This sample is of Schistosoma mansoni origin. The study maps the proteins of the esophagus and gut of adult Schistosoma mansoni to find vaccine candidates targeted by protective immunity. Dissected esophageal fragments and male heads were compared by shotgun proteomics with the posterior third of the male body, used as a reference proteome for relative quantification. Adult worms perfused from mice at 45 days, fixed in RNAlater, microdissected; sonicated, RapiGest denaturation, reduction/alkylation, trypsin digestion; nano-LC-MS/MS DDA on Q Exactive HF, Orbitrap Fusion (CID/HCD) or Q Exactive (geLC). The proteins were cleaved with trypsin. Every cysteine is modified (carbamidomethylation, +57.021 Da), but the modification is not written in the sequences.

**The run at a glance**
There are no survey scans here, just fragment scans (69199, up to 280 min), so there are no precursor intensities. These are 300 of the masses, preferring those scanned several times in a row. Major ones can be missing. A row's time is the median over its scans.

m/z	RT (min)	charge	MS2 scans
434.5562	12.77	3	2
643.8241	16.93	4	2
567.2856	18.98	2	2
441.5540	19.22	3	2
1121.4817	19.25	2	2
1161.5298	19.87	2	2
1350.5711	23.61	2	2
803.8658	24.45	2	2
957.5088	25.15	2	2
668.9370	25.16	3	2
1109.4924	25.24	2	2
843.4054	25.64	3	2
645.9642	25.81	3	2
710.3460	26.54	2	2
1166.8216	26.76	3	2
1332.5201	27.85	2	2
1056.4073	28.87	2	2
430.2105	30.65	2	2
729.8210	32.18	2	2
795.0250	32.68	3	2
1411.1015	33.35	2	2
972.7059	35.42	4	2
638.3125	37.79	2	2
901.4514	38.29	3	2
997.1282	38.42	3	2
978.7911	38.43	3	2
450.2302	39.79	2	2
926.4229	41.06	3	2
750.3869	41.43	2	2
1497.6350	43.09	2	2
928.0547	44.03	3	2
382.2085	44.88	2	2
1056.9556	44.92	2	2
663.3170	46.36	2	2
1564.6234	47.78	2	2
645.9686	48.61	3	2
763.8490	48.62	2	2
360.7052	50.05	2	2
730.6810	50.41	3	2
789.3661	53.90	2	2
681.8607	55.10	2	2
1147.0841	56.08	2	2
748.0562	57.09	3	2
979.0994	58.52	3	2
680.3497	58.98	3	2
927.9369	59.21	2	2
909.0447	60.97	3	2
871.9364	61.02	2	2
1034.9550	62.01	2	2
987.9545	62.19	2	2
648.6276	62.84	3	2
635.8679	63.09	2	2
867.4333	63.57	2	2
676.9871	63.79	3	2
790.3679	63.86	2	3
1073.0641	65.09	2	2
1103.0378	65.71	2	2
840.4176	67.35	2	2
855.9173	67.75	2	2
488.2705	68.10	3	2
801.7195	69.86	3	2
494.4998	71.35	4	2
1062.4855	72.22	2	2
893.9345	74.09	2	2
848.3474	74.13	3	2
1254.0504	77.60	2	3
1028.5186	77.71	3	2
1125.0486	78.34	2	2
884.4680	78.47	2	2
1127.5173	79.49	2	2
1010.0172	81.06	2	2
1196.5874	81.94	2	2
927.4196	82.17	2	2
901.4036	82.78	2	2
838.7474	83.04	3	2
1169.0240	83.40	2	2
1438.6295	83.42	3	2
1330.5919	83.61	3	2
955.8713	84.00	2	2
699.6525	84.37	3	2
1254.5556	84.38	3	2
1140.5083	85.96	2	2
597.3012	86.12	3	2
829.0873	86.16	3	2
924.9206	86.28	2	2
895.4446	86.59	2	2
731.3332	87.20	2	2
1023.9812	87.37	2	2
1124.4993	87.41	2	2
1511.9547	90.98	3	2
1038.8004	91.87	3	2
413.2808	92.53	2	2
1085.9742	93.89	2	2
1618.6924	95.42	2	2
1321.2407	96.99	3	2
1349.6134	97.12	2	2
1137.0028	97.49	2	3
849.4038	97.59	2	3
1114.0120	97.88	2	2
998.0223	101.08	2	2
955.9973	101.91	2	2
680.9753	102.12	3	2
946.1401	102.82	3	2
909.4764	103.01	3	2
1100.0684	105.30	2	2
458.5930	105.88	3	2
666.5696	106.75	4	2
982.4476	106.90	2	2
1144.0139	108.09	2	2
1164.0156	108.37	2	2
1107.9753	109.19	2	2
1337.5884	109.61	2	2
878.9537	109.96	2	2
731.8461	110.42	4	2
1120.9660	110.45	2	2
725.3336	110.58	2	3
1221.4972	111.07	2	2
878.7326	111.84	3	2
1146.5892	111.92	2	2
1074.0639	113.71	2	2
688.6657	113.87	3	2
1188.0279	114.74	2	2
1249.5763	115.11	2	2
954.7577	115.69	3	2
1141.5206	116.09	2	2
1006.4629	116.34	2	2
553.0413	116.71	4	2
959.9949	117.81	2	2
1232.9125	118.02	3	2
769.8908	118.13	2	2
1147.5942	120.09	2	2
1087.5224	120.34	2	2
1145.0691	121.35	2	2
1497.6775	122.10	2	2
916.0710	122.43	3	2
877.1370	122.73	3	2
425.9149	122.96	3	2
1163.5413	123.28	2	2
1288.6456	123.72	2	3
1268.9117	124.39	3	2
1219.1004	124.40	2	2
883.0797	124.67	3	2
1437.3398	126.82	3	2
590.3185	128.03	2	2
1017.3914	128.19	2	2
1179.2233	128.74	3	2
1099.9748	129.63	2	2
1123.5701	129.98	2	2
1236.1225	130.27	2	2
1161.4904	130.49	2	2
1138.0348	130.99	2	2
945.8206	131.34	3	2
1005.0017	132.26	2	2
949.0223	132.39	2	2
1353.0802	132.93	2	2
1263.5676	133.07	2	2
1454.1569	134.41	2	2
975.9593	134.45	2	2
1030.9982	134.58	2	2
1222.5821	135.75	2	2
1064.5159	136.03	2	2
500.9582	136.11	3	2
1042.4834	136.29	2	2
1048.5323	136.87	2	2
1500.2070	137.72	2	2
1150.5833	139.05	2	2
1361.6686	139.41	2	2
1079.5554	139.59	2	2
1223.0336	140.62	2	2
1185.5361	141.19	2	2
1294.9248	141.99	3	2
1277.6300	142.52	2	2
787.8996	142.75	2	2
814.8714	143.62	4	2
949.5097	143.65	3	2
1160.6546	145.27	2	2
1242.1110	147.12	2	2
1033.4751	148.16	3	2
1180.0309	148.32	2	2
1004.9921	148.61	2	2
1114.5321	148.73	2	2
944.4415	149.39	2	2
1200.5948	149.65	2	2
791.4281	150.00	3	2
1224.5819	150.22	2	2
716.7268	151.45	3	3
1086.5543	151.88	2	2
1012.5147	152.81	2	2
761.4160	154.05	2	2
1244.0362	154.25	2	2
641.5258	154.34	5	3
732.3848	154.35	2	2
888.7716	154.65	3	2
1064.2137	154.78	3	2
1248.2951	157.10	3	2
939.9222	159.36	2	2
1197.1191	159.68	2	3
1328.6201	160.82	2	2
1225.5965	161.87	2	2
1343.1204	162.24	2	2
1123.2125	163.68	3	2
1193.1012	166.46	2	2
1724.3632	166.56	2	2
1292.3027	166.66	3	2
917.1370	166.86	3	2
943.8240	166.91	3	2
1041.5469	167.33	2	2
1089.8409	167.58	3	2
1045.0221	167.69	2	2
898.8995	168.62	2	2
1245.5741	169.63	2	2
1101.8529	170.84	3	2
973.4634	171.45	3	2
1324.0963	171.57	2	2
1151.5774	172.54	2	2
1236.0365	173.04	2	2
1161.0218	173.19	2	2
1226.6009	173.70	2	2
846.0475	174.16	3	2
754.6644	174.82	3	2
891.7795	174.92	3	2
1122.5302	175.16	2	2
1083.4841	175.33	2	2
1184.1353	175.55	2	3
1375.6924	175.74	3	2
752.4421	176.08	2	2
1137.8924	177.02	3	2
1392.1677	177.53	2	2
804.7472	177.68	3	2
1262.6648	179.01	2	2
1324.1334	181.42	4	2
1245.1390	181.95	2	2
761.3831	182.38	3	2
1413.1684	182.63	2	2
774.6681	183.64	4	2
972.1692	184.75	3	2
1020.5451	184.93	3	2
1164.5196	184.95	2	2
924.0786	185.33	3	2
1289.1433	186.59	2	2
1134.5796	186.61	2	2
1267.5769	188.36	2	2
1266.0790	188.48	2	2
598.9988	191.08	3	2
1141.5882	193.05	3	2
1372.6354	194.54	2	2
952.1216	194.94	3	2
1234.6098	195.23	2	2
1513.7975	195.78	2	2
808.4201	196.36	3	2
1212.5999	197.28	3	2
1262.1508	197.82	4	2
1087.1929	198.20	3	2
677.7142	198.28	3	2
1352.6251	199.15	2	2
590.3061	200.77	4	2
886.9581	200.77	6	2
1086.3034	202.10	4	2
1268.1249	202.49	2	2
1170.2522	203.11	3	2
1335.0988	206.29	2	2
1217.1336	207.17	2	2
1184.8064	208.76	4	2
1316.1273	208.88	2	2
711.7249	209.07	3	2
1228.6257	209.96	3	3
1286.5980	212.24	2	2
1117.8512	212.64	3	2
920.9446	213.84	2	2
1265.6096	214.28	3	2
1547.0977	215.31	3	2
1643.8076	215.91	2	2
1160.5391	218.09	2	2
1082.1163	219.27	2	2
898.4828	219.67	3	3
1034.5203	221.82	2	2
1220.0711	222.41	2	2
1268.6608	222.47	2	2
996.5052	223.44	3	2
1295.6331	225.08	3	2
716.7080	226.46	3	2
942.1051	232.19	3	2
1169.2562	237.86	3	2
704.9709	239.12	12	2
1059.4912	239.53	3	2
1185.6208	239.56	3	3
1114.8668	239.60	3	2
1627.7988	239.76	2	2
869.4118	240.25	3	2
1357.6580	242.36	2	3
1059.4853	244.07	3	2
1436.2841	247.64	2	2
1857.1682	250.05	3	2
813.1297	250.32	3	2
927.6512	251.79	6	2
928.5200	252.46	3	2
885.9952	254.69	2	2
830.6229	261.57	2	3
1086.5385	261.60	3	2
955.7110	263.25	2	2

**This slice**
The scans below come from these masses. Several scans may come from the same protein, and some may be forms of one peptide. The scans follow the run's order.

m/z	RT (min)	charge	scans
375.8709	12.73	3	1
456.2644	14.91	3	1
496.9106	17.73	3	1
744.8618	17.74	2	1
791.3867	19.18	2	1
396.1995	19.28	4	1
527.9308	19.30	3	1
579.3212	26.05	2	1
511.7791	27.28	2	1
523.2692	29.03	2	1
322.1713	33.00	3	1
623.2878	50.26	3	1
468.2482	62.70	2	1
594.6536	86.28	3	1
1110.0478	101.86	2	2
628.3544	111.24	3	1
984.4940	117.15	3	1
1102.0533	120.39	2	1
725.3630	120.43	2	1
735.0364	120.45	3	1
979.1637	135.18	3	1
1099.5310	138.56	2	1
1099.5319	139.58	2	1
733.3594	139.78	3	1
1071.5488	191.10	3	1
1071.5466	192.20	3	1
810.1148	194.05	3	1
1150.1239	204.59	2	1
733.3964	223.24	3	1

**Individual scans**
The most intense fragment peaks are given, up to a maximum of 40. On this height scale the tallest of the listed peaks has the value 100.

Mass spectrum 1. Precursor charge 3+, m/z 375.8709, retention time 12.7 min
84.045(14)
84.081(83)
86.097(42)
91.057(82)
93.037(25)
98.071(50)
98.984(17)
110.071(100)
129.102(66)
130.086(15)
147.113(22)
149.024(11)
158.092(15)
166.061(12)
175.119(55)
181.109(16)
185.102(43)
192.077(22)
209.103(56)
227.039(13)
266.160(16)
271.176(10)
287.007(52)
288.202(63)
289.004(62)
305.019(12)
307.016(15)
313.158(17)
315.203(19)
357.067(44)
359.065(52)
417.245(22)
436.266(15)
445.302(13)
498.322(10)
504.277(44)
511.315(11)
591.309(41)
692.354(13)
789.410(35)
Peptide: AHKPTSSELR (99%)
Fragment matches: 110.071 [imm. H], 84.081 [imm. K-NH3], 288.202 [y2], 209.103 [b2], 175.119 [y1], 504.277 [y4], 86.097 [imm. L/I], 591.309 [y5], 789.410 [y7], 417.245 [y3], 181.109 [a2], 158.092 [y1-NH3], 84.045 [imm. E-H2O], 692.354 [y6], 271.176 [y2-NH3]

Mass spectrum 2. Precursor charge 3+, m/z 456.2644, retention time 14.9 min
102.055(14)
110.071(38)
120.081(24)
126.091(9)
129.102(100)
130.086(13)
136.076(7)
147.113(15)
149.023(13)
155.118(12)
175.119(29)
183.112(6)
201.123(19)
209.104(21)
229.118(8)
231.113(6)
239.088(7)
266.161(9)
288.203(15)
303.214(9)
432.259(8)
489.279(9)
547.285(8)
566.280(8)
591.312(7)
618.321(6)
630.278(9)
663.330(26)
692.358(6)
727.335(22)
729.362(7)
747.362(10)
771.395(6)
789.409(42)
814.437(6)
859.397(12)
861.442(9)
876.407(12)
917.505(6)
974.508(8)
Relative to scan 1, the neutral mass is about 241.18 Da heavier. The peaks in common include that scan's y1, y2, y5, y6 and y7.
Peptide: LKAHKPTSSELR (99%)
Fragment matches: 789.409 [y7], 110.071 [imm. H], 175.119 [y1], 288.203 [y2], 102.055 [imm. E], 432.259 [b8^2], 591.312 [y5], 692.358 [y6], 917.505 [y8], 771.395 [y7-H2O]

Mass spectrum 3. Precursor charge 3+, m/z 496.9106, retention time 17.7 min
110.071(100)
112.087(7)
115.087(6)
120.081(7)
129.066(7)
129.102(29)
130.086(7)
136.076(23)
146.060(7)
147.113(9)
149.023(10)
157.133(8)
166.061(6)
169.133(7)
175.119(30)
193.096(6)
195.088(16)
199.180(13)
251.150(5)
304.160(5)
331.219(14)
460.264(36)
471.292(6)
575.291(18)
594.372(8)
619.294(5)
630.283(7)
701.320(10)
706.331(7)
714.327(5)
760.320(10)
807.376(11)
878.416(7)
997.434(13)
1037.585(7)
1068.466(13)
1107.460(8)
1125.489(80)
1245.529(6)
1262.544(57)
Peptide: IIHGAGYSDDERR (99%)
Fragment matches: 110.071 [imm. H], 1125.489 [y10], 1262.544 [y11], 460.264 [y3], 175.119 [y1], 136.076 [imm. Y], 575.291 [y4], 195.088 [int(HG)], 331.219 [y2], 1068.466 [y9], 997.434 [y8], 199.180 [a2], 760.320 [y6-NH3], 112.087 [imm. R-NH3], 129.066 [int(GA)], 1245.529 [y11-NH3], 251.150 [int(IH)]

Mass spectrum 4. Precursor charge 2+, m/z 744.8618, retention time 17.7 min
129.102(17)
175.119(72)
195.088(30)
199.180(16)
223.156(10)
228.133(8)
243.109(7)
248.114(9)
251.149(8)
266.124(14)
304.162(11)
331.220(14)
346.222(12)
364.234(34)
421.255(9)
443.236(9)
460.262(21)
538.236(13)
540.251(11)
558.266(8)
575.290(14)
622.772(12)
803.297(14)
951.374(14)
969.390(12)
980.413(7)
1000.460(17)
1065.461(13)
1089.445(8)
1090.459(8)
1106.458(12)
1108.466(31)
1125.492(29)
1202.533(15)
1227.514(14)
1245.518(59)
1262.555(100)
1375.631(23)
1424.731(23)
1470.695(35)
The same neutral mass as scan 3, in a different charge state and at about the same time. The peaks in common include scan 3's y1, y2, y3, y4, y10 and y11.
Peptide: IIHGAGYSDDERR (99%)
Fragment matches: 1262.555 [y11], 175.119 [y1], 1245.518 [y11-NH3], 364.234 [b3], 1108.466 [y10-NH3], 195.088 [int(HG)], 1125.492 [y10], 1375.631 [y12], 460.262 [y3], 199.180 [a2], 266.124 [int(HGA)], 575.290 [y4], 331.220 [y2], 346.222 [b3-H2O], 622.772 [y11-H2O^2], 223.156 [int(IH-CO)], 443.236 [y3-NH3], 421.255 [b4], 251.149 [int(IH)], 558.266 [y4-NH3], 980.413 [y8-NH3]

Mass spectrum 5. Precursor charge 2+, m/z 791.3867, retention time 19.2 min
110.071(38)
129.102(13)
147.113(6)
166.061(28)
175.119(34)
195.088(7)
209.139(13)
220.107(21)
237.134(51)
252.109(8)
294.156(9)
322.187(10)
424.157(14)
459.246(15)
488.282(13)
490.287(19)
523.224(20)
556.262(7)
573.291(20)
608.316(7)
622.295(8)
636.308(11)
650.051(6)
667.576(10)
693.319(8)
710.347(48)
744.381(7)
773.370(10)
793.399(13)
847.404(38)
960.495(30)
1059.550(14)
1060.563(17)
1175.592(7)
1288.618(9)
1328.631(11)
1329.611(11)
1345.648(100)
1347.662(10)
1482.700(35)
Peptide: VHGNDVLHHNHFR (90%)
Fragment matches: 1345.648 [y11], 237.134 [b2], 710.347 [y5], 110.071 [imm. H], 847.404 [y6], 1482.700 [y12], 175.119 [y1], 960.495 [y7], 573.291 [y4], 523.224 [b5], 1060.563 [y8 isotope], 459.246 [y3], 1059.550 [y8], 424.157 [int(HGND)], 209.139 [a2], 636.308 [y10-NH3^2], 1328.631 [y11-NH3], 322.187 [y2], 1288.618 [y10], 294.156 [b3], 693.319 [y5-NH3], 622.295 [b6], 252.109 [int(HN)], 195.088 [int(HG)], 556.262 [y4-NH3]

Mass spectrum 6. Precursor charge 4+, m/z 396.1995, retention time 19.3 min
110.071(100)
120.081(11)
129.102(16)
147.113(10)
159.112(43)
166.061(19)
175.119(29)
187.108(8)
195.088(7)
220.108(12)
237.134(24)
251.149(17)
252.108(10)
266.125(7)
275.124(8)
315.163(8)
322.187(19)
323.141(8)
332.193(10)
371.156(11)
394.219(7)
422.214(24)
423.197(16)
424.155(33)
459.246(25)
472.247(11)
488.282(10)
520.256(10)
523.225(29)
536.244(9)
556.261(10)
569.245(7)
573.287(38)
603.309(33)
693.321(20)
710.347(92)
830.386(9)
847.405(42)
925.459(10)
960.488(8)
Same neutral mass as scan 5, at another charge and at about the same time. Recurring here: that scan's b5, y1, y2, y3, y4, y5, y6 and y7.
Peptide: VHGNDVLHHNHFR (99%)
Fragment matches: 110.071 [imm. H], 710.347 [y5], 847.405 [y6], 573.287 [y4], 424.155 [int(HGND)], 175.119 [y1], 523.225 [b5], 459.246 [y3], 237.134 [b2], 693.321 [y5-NH3], 322.187 [y2], 251.149 [int(LH)], 120.081 [imm. F], 252.108 [int(HN)], 556.261 [y4-NH3], 830.386 [y6-NH3], 275.124 [int(HH)], 960.488 [y7], 195.088 [int(HG)]

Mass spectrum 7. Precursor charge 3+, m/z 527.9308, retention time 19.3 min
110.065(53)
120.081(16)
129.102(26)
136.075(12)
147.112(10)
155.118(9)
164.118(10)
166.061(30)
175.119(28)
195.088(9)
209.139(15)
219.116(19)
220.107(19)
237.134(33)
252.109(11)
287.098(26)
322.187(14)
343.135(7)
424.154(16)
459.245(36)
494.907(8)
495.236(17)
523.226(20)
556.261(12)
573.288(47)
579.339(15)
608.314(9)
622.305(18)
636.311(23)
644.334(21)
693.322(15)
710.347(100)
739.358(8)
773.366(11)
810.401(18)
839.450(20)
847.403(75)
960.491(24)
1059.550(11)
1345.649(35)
The same neutral mass as scan 6, at another charge and at about the same time. The peaks in common include scan 6's b5, y1, y2, y3, y4, y5, y6 and y7.
Peptide: VHGNDVLHHNHFR (99%)
Fragment matches: 710.347 [y5], 847.403 [y6], 110.065 [b2-H2O^2], 573.288 [y4], 459.245 [y3], 1345.649 [y11], 237.134 [b2], 175.119 [y1], 287.098 [int(GND)], 960.491 [y7], 523.226 [b5], 120.081 [imm. F], 424.154 [int(HGND)], 693.322 [y5-NH3], 209.139 [a2], 322.187 [y2], 556.261 [y4-NH3], 252.109 [int(HN)], 1059.550 [y8], 195.088 [int(HG)], 494.907 [y12^3]

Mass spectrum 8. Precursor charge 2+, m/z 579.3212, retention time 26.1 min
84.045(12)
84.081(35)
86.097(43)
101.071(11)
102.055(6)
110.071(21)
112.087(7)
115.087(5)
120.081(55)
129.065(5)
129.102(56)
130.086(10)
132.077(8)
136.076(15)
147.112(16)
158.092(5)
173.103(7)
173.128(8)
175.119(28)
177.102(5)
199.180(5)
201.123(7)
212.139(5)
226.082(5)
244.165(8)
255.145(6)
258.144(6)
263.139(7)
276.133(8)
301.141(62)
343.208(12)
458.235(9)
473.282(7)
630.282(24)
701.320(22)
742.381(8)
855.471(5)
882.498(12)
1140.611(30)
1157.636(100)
Peptide: RNVSVEGLQR (90%)
Fragment matches: 1157.636 [parent], 86.097 [imm. L/I], 175.119 [y1], 84.045 [imm. E-H2O], 101.071 [imm. Q], 742.381 [b7], 112.087 [imm. R-NH3], 473.282 [y4], 102.055 [imm. E], 158.092 [y1-NH3], 855.471 [b8]

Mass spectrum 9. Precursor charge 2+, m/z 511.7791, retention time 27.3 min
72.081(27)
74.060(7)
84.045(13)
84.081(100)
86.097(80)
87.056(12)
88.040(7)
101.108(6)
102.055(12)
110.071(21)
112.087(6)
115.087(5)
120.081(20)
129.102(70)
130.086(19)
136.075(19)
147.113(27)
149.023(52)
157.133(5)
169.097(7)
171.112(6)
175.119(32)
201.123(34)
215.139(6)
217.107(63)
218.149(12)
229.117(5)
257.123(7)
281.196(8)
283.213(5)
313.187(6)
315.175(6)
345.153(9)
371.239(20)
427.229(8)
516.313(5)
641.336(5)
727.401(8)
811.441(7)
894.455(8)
Peptide: KFSAEIEAK (90%)
Fragment matches: 84.081 [imm. K-NH3], 86.097 [imm. L/I], 129.102 [y1-H2O], 201.123 [y2-NH3], 147.113 [y1], 120.081 [imm. F], 130.086 [y1-NH3], 84.045 [imm. E-H2O], 102.055 [imm. E], 218.149 [y2], 894.455 [y8], 101.108 [a1]

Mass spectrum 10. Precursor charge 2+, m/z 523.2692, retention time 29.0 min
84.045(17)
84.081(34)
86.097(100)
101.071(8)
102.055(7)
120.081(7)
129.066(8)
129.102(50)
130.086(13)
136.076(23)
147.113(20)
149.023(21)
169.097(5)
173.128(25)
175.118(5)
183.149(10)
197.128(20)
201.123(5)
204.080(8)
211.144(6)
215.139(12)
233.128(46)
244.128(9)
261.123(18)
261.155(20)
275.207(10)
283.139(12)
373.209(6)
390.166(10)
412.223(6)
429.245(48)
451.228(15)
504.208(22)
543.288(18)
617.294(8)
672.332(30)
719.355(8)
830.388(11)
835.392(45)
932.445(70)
Peptide: IPYENPANK (99%)
Fragment matches: 86.097 [imm. L/I], 932.445 [y8], 129.102 [y1-H2O], 429.245 [y4], 233.128 [int(PY-CO)], 835.392 [y7], 84.081 [imm. K-NH3], 672.332 [y6], 136.076 [imm. Y], 504.208 [int(PYEN)], 261.155 [y2], 147.113 [y1], 261.123 [int(PY)], 543.288 [y5], 84.045 [imm. E-H2O], 130.086 [y1-NH3], 283.139 [int(NPA)], 390.166 [int(PYE)], 183.149 [a2], 244.128 [y2-NH3], 617.294 [b5], 102.055 [imm. E], 211.144 [b2], 169.097 [int(PA)]

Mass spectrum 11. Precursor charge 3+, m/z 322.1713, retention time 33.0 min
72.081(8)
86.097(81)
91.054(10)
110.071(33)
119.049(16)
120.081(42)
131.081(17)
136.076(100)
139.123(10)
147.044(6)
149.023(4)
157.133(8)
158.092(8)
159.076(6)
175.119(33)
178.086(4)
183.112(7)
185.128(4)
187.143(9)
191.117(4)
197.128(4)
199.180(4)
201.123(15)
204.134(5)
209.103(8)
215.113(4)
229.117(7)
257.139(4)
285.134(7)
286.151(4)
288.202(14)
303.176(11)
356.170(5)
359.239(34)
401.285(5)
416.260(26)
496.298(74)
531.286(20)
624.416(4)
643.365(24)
Peptide: YSAFHAIR (99%)
Fragment matches: 136.076 [imm. Y], 86.097 [imm. L/I], 496.298 [y4], 120.081 [imm. F], 359.239 [y3], 110.071 [imm. H], 175.119 [y1], 643.365 [y5], 131.081 [int(SA-CO)], 288.202 [y2], 158.092 [y1-NH3], 157.133 [int(AI-CO)], 209.103 [int(HA)], 285.134 [int(FH)], 159.076 [int(SA)], 356.170 [int(AFH)], 185.128 [int(AI)], 257.139 [int(FH-CO)]

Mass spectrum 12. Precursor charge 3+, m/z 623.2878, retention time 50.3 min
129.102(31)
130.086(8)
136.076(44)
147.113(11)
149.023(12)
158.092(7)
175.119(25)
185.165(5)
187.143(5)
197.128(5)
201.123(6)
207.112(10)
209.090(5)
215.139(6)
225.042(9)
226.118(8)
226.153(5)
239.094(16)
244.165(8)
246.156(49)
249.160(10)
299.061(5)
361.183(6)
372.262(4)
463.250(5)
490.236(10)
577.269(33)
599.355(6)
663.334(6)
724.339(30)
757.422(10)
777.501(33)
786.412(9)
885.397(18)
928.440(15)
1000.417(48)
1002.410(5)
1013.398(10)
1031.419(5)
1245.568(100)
Peptide: AGYAHNNTDSLFSGNSGR (90%)
Fragment matches: 136.076 [imm. Y], 577.269 [y6], 724.339 [y7], 175.119 [y1], 490.236 [y5], 1013.398 [b10-H2O], 158.092 [y1-NH3], 1031.419 [b10]

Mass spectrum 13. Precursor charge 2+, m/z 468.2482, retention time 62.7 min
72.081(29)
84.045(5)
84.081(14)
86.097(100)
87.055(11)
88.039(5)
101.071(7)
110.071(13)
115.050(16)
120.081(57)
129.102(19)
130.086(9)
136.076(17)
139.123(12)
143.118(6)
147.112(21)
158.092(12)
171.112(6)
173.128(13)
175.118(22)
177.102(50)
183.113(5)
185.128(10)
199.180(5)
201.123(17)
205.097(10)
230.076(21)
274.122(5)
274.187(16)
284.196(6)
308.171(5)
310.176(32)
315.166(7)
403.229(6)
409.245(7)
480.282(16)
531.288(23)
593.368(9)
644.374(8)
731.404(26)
Peptide: GFSLQEVR (99%)
Fragment matches: 86.097 [imm. L/I], 120.081 [imm. F], 177.102 [a2], 72.081 [imm. V], 731.404 [y6], 531.288 [y4], 175.118 [y1], 201.123 [int(SL)], 274.187 [y2], 173.128 [int(SL-CO)], 158.092 [y1-NH3], 205.097 [b2], 644.374 [y5], 101.071 [imm. Q], 403.229 [y3], 274.122 [b3-H2O], 183.113 [int(SL-H2O)], 84.045 [imm. E-H2O]

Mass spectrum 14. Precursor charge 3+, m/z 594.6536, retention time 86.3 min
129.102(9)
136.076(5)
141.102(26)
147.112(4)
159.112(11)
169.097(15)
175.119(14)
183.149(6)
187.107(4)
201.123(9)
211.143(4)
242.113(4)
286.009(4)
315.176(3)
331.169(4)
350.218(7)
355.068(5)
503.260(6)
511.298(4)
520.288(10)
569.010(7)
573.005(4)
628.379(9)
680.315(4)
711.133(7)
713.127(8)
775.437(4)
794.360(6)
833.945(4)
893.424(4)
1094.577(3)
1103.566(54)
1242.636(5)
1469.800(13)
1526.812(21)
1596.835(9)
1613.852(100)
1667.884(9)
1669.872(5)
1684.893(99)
Peptide: PASGPLRPIVNCPTFR (99%)
Fragment matches: 1613.852 [y14], 1684.893 [y15], 1103.566 [y9], 141.102 [a2], 1526.812 [y13], 169.097 [b2], 175.119 [y1], 1469.800 [y12], 520.288 [y4], 1596.835 [y14-NH3], 794.360 [y6], 183.149 [int(PL-CO)], 503.260 [y4-NH3], 1242.636 [y10-NH3], 833.945 [y15-H2O^2], 211.143 [int(PL)], 893.424 [y7], 680.315 [y5], 242.113 [int(SGP)]

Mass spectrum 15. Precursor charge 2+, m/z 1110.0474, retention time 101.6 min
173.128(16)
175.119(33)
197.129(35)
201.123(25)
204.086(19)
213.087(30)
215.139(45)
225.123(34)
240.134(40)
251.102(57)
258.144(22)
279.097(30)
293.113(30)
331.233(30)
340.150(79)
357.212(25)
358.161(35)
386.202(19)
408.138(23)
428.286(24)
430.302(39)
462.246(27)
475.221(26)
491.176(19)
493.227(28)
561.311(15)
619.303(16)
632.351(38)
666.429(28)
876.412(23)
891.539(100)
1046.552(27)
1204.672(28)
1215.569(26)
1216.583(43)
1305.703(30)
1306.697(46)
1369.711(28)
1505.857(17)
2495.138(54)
Peptide: EIDYETVTTM(ox)EPQHVVAIK (90%)
Fragment matches: 891.539 [y8], 340.150 [b3-H2O], 215.139 [a2], 430.302 [y4], 632.351 [int(PQHVVA)], 358.161 [b3], 225.123 [b2-H2O], 331.233 [y3], 666.429 [y6], 1204.672 [y11-CH4SO], 493.227 [int(YETV)], 1369.711 [y12], 462.246 [int(PQHV)], 408.138 [int(DYE)], 561.311 [int(PQHVV)]

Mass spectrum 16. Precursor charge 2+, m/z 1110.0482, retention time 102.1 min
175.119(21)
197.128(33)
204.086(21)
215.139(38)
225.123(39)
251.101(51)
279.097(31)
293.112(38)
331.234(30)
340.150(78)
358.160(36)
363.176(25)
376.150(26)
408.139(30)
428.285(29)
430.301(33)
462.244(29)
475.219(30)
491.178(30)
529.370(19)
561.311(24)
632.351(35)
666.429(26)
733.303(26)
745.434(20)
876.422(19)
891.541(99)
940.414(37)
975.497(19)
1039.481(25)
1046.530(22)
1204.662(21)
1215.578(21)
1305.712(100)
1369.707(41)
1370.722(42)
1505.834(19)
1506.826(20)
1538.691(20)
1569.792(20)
The same precursor as scan 15 and at about the same time. Shared peaks include scan 15's b3, y3, y4, y6, y8 and y12.
Peptide: EIDYETVTTM(ox)EPQHVVAIK (90%)
Fragment matches: 1305.712 [y12-CH4SO], 891.541 [y8], 340.150 [b3-H2O], 1369.707 [y12], 225.123 [b2-H2O], 215.139 [a2], 358.160 [b3], 632.351 [int(PQHVVA)], 430.301 [y4], 408.139 [int(DYE)], 331.234 [y3], 462.244 [int(PQHV)], 666.429 [y6], 733.303 [b6-H2O], 363.176 [int(PQH)], 561.311 [int(PQHVV)], 1204.662 [y11-CH4SO], 1506.826 [y14-CH4SO isotope], 529.370 [y5], 1505.834 [y14-CH4SO]

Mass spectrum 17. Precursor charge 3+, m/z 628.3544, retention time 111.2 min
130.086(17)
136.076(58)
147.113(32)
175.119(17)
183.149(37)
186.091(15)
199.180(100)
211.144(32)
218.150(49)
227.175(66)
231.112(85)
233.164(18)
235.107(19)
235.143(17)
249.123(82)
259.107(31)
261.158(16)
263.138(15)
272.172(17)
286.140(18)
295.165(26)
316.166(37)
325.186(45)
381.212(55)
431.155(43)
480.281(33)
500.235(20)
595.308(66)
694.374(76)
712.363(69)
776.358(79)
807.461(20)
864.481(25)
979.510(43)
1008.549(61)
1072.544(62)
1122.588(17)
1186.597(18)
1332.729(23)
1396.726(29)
Peptide: LILFPLNPAKPQAM(ox)DAK (90%)
Fragment matches: 199.180 [a2], 776.358 [y7], 712.363 [y7-CH4SO], 227.175 [b2], 1072.544 [y10], 1008.549 [y10-CH4SO], 218.150 [y2], 325.186 [int(PLN)], 147.113 [y1], 1396.726 [y13], 1332.729 [y13-CH4SO], 1186.597 [y11], 1122.588 [y11-CH4SO], 130.086 [y1-NH3]

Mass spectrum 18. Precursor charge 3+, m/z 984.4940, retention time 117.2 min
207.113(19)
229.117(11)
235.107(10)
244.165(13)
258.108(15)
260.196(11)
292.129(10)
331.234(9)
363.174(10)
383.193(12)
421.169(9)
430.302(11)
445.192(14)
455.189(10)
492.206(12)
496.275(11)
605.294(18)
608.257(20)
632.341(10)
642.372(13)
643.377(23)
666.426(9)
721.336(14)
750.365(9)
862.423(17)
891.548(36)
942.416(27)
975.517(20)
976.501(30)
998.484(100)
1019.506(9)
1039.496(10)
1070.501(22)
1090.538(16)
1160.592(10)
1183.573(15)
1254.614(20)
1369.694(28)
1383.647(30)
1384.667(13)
Relative to scan 16, the neutral mass is about 732.38 Da heavier. Recurring here: that scan's y3, y4, y6, y8 and y12. Shifted by that mass: that scan's b3 to 1090.538 (b10 here).
Peptide: AYGEAIKEIDYETVTTM(ox)EPQHVVAIK (99%)
Fragment matches: 891.548 [y8], 1369.694 [y12], 1070.501 [b19-H2O^2], 975.517 [b9], 207.113 [a2], 605.294 [b6], 862.423 [b8], 1090.538 [b10], 258.108 [int(GEA)], 492.206 [b5], 430.302 [y4], 260.196 [y2], 363.174 [int(PQH)], 235.107 [b2], 292.129 [b3], 421.169 [b4], 331.234 [y3], 666.426 [y6]

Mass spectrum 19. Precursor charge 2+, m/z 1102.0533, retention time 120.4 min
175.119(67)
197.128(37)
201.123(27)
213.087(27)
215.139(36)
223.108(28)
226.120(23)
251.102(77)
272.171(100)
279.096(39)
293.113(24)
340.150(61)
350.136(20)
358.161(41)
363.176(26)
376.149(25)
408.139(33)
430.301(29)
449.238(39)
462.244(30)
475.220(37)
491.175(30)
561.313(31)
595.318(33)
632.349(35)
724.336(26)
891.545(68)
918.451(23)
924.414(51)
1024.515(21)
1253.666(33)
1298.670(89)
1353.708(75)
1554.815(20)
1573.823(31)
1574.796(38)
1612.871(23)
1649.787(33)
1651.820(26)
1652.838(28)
Compared with scan 15, the neutral mass is about 15.99 Da lighter. Recurring here: scan 15's b3, y4 and y8. Moved by the same mass: that scan's y12 to 1353.708.
Peptide: EIDYETVTTMEPQHVVAIK (60%)
Fragment matches: 1353.708 [y12], 891.545 [y8], 340.150 [b3-H2O], 358.161 [b3], 215.139 [a2], 632.349 [int(PQHVVA)], 408.139 [int(DYE)], 561.313 [int(PQHVV)], 462.244 [int(PQHV)], 430.301 [y4], 363.176 [int(PQH)]

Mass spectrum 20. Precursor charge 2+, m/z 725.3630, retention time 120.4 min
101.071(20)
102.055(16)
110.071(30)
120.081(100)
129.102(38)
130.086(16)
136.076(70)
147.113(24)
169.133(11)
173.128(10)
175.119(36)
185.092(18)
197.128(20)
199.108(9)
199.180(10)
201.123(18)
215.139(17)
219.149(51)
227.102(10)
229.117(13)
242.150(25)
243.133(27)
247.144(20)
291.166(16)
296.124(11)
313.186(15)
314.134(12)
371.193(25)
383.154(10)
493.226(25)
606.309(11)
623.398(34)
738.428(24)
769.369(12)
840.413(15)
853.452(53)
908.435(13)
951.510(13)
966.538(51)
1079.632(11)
Peptide: FVYSLAYISDGSK (99%)
Fragment matches: 120.081 [imm. F], 136.076 [imm. Y], 219.149 [a2], 129.102 [y1-H2O], 493.226 [y5], 147.113 [y1], 247.144 [b2], 291.166 [y3], 130.086 [y1-NH3], 840.413 [y8], 769.369 [y7], 606.309 [y6]

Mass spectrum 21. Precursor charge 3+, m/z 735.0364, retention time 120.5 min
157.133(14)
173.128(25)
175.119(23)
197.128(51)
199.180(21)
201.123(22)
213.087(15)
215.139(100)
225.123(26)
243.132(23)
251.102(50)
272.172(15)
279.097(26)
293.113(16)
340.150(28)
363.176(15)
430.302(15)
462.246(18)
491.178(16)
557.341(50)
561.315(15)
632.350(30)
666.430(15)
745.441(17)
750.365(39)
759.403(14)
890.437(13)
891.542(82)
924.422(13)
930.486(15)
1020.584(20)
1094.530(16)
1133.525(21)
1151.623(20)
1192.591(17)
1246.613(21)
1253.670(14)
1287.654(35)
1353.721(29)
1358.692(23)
Compared with scan 15, the neutral mass is about 15.99 Da lighter. Shared peaks include scan 15's y4, y6 and y8. Shifted by that mass: scan 15's y12 to 1353.721.
Peptide: EIDYETVTTMEPQHVVAIK (90%)
Fragment matches: 215.139 [a2], 891.542 [y8], 632.350 [int(PQHVVA)], 1353.721 [y12], 340.150 [b3-H2O], 225.123 [b2-H2O], 243.132 [b2], 1151.623 [y10], 1020.584 [y9], 462.246 [int(PQHV)], 561.315 [int(PQHVV)], 430.302 [y4], 666.430 [y6], 363.176 [int(PQH)]

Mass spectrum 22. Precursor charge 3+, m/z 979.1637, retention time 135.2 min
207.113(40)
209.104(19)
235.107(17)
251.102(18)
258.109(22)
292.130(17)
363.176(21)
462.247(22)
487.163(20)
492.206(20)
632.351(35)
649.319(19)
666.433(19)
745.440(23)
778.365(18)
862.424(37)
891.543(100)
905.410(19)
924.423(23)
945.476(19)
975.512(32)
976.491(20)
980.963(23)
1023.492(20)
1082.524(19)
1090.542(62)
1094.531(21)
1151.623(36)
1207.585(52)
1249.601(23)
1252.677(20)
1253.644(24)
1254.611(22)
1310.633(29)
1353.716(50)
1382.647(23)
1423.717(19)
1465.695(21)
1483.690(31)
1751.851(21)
Against scan 18, this peptide measures about 15.99 Da lighter. The peaks in common include that scan's b2, b3, b5, b8, b9, b10, y6 and y8. Moved by the same mass: that scan's y12 to 1353.716.
Peptide: AYGEAIKEIDYETVTTMEPQHVVAIK (99%)
Fragment matches: 891.543 [y8], 1090.542 [b10], 1353.716 [y12], 207.113 [a2], 862.424 [b8], 1151.623 [y10], 632.351 [int(PQHVVA)], 975.512 [b9], 1483.690 [b13], 1382.647 [b12], 258.109 [int(GEA)], 462.247 [int(PQHV)], 363.176 [int(PQH)], 1465.695 [b13-H2O], 1252.677 [y11], 492.206 [b5], 1423.717 [y25-H2O^2], 666.433 [y6], 235.107 [b2], 292.130 [b3]

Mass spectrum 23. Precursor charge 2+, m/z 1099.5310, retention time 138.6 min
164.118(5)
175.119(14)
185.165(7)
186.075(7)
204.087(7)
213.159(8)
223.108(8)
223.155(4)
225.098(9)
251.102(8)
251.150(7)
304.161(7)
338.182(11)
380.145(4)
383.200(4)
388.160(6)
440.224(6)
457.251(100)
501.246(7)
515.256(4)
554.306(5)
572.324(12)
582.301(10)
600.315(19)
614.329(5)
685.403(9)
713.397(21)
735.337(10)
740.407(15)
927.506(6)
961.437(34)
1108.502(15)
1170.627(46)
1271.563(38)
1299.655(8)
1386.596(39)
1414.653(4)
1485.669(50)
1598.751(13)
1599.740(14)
Peptide: VLYSHLVDYFPEYDGPQR (99%)
Fragment matches: 457.251 [y4], 1485.669 [y12], 1386.596 [y11], 1271.563 [y10], 961.437 [y8], 713.397 [b6], 600.315 [b5], 1108.502 [y9], 175.119 [y1], 1598.751 [y13], 338.182 [int(SHL)], 735.337 [y6], 582.301 [b5-H2O], 225.098 [int(SH)], 685.403 [a6], 213.159 [b2], 223.108 [int(YS-CO)], 251.102 [int(YS)], 251.150 [int(HL)], 185.165 [a2], 501.246 [int(LYSH)], 440.224 [y4-NH3], 388.160 [int(YSH)], 223.155 [int(HL-CO)], 383.200 [y3-NH3]

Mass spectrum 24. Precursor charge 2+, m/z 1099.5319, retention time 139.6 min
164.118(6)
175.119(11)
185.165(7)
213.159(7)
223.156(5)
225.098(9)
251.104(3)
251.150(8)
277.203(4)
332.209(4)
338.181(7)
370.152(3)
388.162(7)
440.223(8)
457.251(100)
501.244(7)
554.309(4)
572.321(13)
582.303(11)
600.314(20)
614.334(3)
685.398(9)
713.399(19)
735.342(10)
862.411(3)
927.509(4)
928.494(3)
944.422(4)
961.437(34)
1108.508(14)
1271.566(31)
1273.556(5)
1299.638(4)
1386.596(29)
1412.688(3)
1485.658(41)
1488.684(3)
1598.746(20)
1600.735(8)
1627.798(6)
Same precursor as scan 23. Shared peaks include that scan's y4, y6, y8, y9, y10, y11, y12 and y13.
Peptide: VLYSHLVDYFPEYDGPQR (99%)
Fragment matches: 457.251 [y4], 1485.658 [y12], 961.437 [y8], 1271.566 [y10], 1386.596 [y11], 600.314 [b5], 1598.746 [y13], 713.399 [b6], 1108.508 [y9], 572.321 [a5], 582.303 [b5-H2O], 175.119 [y1], 735.342 [y6], 225.098 [int(SH)], 685.398 [a6], 251.150 [int(HL)], 440.223 [y4-NH3], 185.165 [a2], 388.162 [int(YSH)], 338.181 [int(SHL)], 213.159 [b2], 501.244 [int(LYSH)], 223.156 [int(HL-CO)], 251.104 [int(YS)], 370.152 [int(YSH-H2O)], 862.411 [b14-H2O^2]

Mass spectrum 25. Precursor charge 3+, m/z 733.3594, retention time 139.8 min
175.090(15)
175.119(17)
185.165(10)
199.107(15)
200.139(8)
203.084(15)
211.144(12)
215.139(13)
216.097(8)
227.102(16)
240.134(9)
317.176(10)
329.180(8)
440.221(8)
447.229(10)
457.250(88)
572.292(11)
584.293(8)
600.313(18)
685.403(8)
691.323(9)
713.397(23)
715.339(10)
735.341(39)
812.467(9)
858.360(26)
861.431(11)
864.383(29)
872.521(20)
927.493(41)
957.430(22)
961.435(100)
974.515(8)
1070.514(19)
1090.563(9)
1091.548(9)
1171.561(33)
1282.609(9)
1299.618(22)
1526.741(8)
Same neutral mass as scan 24, in a different charge state and at about the same time. The peaks in common include scan 24's b5, b6, y1, y4, y6 and y8.
Peptide: VLYSHLVDYFPEYDGPQR (99%)
Fragment matches: 961.435 [y8], 457.250 [y4], 927.493 [b8], 735.341 [y6], 864.383 [y7], 713.397 [b6], 600.313 [b5], 175.119 [y1], 227.102 [int(PE)], 199.107 [int(PE-CO)], 185.165 [a2], 1090.563 [b9], 812.467 [b7], 440.221 [y4-NH3], 685.403 [a6]

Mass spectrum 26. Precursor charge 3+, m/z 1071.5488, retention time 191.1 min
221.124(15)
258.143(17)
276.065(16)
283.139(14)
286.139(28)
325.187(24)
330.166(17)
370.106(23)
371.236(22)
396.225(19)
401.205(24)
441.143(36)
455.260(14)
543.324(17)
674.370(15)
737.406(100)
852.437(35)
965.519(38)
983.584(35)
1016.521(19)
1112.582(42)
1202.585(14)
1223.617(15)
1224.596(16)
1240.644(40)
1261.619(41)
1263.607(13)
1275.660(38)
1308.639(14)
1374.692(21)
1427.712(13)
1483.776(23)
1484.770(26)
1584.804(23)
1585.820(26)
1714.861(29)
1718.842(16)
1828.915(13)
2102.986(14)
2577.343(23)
Peptide: LAAGTIN(deam)GLVSICDLETGSVQFLDGHATPVR (60%); alternatively LAAGTINGLVSICDLETGSVQFLDGHATPVR at M+1 (25%)
Fragment matches, assuming the first: 737.406 [y7], 1112.582 [y10], 1240.644 [y11], 965.519 [y9], 852.437 [y8], 286.139 [int(IN(deam)G)], 1484.770 [y14 isotope], 1585.820 [y15 isotope], 401.205 [int(LETG)], 1584.804 [y15], 1483.776 [y14], 371.236 [y3], 396.225 [b5-H2O], 543.324 [y5], 330.166 [int(TIN(deam))], 1223.617 [y11-NH3], 455.260 [y4-NH3]

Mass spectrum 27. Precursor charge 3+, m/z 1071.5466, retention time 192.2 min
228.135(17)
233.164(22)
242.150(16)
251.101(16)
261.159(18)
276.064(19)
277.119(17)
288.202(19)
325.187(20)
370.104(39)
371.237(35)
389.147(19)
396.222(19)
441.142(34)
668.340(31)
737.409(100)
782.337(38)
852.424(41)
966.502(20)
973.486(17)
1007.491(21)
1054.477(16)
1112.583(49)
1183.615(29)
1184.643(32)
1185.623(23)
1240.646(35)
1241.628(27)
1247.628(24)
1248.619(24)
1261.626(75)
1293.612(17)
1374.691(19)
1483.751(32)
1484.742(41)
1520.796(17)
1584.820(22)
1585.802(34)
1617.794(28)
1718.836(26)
Peptide: LAAGTIN(deam)GLVSICDLETGSVQFLDGHATPVR (45%); alternatively LAAGTINGLVSICDLETGSVQ(deam)FLDGHATPVR (10%)
Positional isomers that this scan does not fully resolve.
Fragment matches, assuming the first: 737.409 [y7], 1112.583 [y10], 852.424 [y8], 1484.742 [y14 isotope], 371.237 [y3], 1240.646 [y11], 1483.751 [y14], 1248.619 [y23-H2O^2], 1584.820 [y15], 389.147 [int(ICD)], 396.222 [b5-H2O], 228.135 [y4-NH3^2]

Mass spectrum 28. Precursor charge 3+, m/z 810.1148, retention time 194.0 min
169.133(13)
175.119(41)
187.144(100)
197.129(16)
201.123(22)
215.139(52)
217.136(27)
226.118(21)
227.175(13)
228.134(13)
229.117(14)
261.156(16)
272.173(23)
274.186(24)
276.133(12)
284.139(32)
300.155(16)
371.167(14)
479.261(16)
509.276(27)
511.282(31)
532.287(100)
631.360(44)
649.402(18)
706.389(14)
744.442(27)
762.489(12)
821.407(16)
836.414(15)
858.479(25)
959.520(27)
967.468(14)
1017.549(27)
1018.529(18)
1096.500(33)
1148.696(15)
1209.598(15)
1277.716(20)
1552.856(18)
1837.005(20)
Peptide: TIITYPWFQESSVILFLNKK at M+1 (90%)
Fragment matches: 187.144 [a2], 215.139 [b2], 1552.856 [y13], 649.402 [y5], 197.129 [b2-H2O], 1148.696 [y10], 762.489 [y6]

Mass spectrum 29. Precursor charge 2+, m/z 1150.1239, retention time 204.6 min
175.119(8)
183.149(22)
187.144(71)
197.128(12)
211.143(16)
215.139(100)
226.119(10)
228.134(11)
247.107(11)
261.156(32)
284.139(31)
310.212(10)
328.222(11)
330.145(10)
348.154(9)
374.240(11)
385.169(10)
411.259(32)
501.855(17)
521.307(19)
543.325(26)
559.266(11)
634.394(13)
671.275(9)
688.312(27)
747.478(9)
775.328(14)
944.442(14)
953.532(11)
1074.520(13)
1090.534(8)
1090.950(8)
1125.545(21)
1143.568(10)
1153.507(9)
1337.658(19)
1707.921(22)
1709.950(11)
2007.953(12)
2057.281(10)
Peptide: TIITYPWFQESSVILFLNK (90%)
Fragment matches: 215.139 [b2], 187.144 [a2], 261.156 [y2], 411.259 [b4-H2O], 284.139 [int(PW)], 688.312 [int(PWFQE)], 1707.921 [y14], 521.307 [y4], 634.394 [y5], 197.128 [b2-H2O], 374.240 [y3], 328.222 [b3], 559.266 [int(PWFQ)], 228.134 [int(LN)], 310.212 [b3-H2O], 747.478 [y6]

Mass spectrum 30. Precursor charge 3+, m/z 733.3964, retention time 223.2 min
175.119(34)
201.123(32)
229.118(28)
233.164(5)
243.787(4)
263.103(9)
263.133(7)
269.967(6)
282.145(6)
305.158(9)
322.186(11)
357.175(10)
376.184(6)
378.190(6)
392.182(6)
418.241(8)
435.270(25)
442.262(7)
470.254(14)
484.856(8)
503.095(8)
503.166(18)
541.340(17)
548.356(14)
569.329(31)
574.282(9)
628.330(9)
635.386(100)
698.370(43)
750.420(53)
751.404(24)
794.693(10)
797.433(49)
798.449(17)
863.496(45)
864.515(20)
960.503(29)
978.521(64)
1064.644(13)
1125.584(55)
Peptide: VPTTGIVEYLFDLDSIIFR (98%)
Fragment matches: 635.386 [y5], 978.521 [y8], 1125.584 [y9], 750.420 [y6], 797.433 [b8], 863.496 [y7], 175.119 [y1], 201.123 [int(SI)], 569.329 [b6], 960.503 [b9], 229.118 [int(VE)], 435.270 [y3], 548.356 [y4], 322.186 [y2], 357.175 [int(PTTG)], 305.158 [y2-NH3], 263.103 [int(FD)], 418.241 [y3-NH3], 392.182 [int(VEY)], 376.184 [int(LFD)]

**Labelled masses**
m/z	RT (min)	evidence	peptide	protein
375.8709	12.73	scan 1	AHKPTSSELR	RPL13
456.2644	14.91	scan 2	LKAHKPTSSELR	RPL13
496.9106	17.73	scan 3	IIHGAGYSDDERR	Guanine nucleotide-binding protein subunit alpha (G4V734)
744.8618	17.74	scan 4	IIHGAGYSDDERR	Guanine nucleotide-binding protein subunit alpha (G4V734)
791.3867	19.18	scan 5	VHGNDVLHHNHFR	RPL13
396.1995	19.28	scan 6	VHGNDVLHHNHFR	RPL13
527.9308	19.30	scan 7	VHGNDVLHHNHFR	RPL13
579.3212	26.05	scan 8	RNVSVEGLQR	RPL13
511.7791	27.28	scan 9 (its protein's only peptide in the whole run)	KFSAEIEAK	EF-hand domain-containing protein (A0A5K4FB21) (rests on one peptide)
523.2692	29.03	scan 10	IPYENPANK	Guanine nucleotide-binding protein subunit alpha (G4V734)
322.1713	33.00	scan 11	YSAFHAIR	RPL13
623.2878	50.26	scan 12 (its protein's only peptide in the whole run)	AGYAHNNTDSLFSGNSGR	DIF_7 (B8Y6H5) (rests on one peptide)
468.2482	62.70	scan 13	GFSLQEVR	RPL13
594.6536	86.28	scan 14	PASGPLRPIVNCPTFR	RPL13
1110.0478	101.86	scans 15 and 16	EIDYETVTTM(ox)EPQHVVAIK	Guanine nucleotide-binding protein subunit alpha (G4V734)
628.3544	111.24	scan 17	LILFPLNPAKPQAM(ox)DAK	RPL13
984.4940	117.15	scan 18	AYGEAIKEIDYETVTTM(ox)EPQHVVAIK	Guanine nucleotide-binding protein subunit alpha (G4V734)
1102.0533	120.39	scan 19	EIDYETVTTMEPQHVVAIK (uncertain)	Guanine nucleotide-binding protein subunit alpha (G4V734), if the peptide is right
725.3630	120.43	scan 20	FVYSLAYISDGSK	a variant or close relative of WD repeat-containing protein SL1-17 (Q26544)
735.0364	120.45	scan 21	EIDYETVTTMEPQHVVAIK	Guanine nucleotide-binding protein subunit alpha (G4V734)
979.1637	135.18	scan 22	AYGEAIKEIDYETVTTMEPQHVVAIK	Guanine nucleotide-binding protein subunit alpha (G4V734)
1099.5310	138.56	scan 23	VLYSHLVDYFPEYDGPQR	Guanine nucleotide-binding protein subunit alpha (G4V734)
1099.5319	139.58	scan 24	VLYSHLVDYFPEYDGPQR	Guanine nucleotide-binding protein subunit alpha (G4V734)
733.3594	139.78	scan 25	VLYSHLVDYFPEYDGPQR	Guanine nucleotide-binding protein subunit alpha (G4V734)
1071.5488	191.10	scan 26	LAAGTIN(deam)GLVSICDLETGSVQFLDGHATPVR (modification uncertain)	WD repeat-containing protein SL1-17 (Q26544)
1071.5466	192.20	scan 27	LAAGTIN(deam)GLVSICDLETGSVQFLDGHATPVR (only a guess)	WD repeat-containing protein SL1-17 (Q26544), if the peptide is right
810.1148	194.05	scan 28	TIITYPWFQESSVILFLNKK at M+1	Guanine nucleotide-binding protein subunit alpha (G4V734)
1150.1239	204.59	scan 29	TIITYPWFQESSVILFLNK	Guanine nucleotide-binding protein subunit alpha (G4V734)
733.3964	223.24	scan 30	VPTTGIVEYLFDLDSIIFR	Guanine nucleotide-binding protein subunit alpha (G4V734)

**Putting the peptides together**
- Scans 1, 2, 5, 6, 7, 8, 11, 13, 14 and 17: 8 peptides of Large ribosomal subunit protein eL13 (RPL13, Q95043). These scans cover residues 2-14, 49-64, 74-81, 102-111, 123-139 and 163-182 of its 184 residues.
- Scans 3, 4, 10, 15, 16, 18, 21, 22, 23, 24, 25, 28, 29 and 30: 8 peptides of Guanine nucleotide-binding protein subunit alpha (G4V734). These scans cover residues 55-67, 93-127, 178-196, 251-270 and 277-294 of its 353 residues. Scan 19 may belong here too.
- Scans 20 and 26: 2 peptides of WD repeat-containing protein SL1-17 (Q26544) or of its close relatives. Scan 27 may belong here too.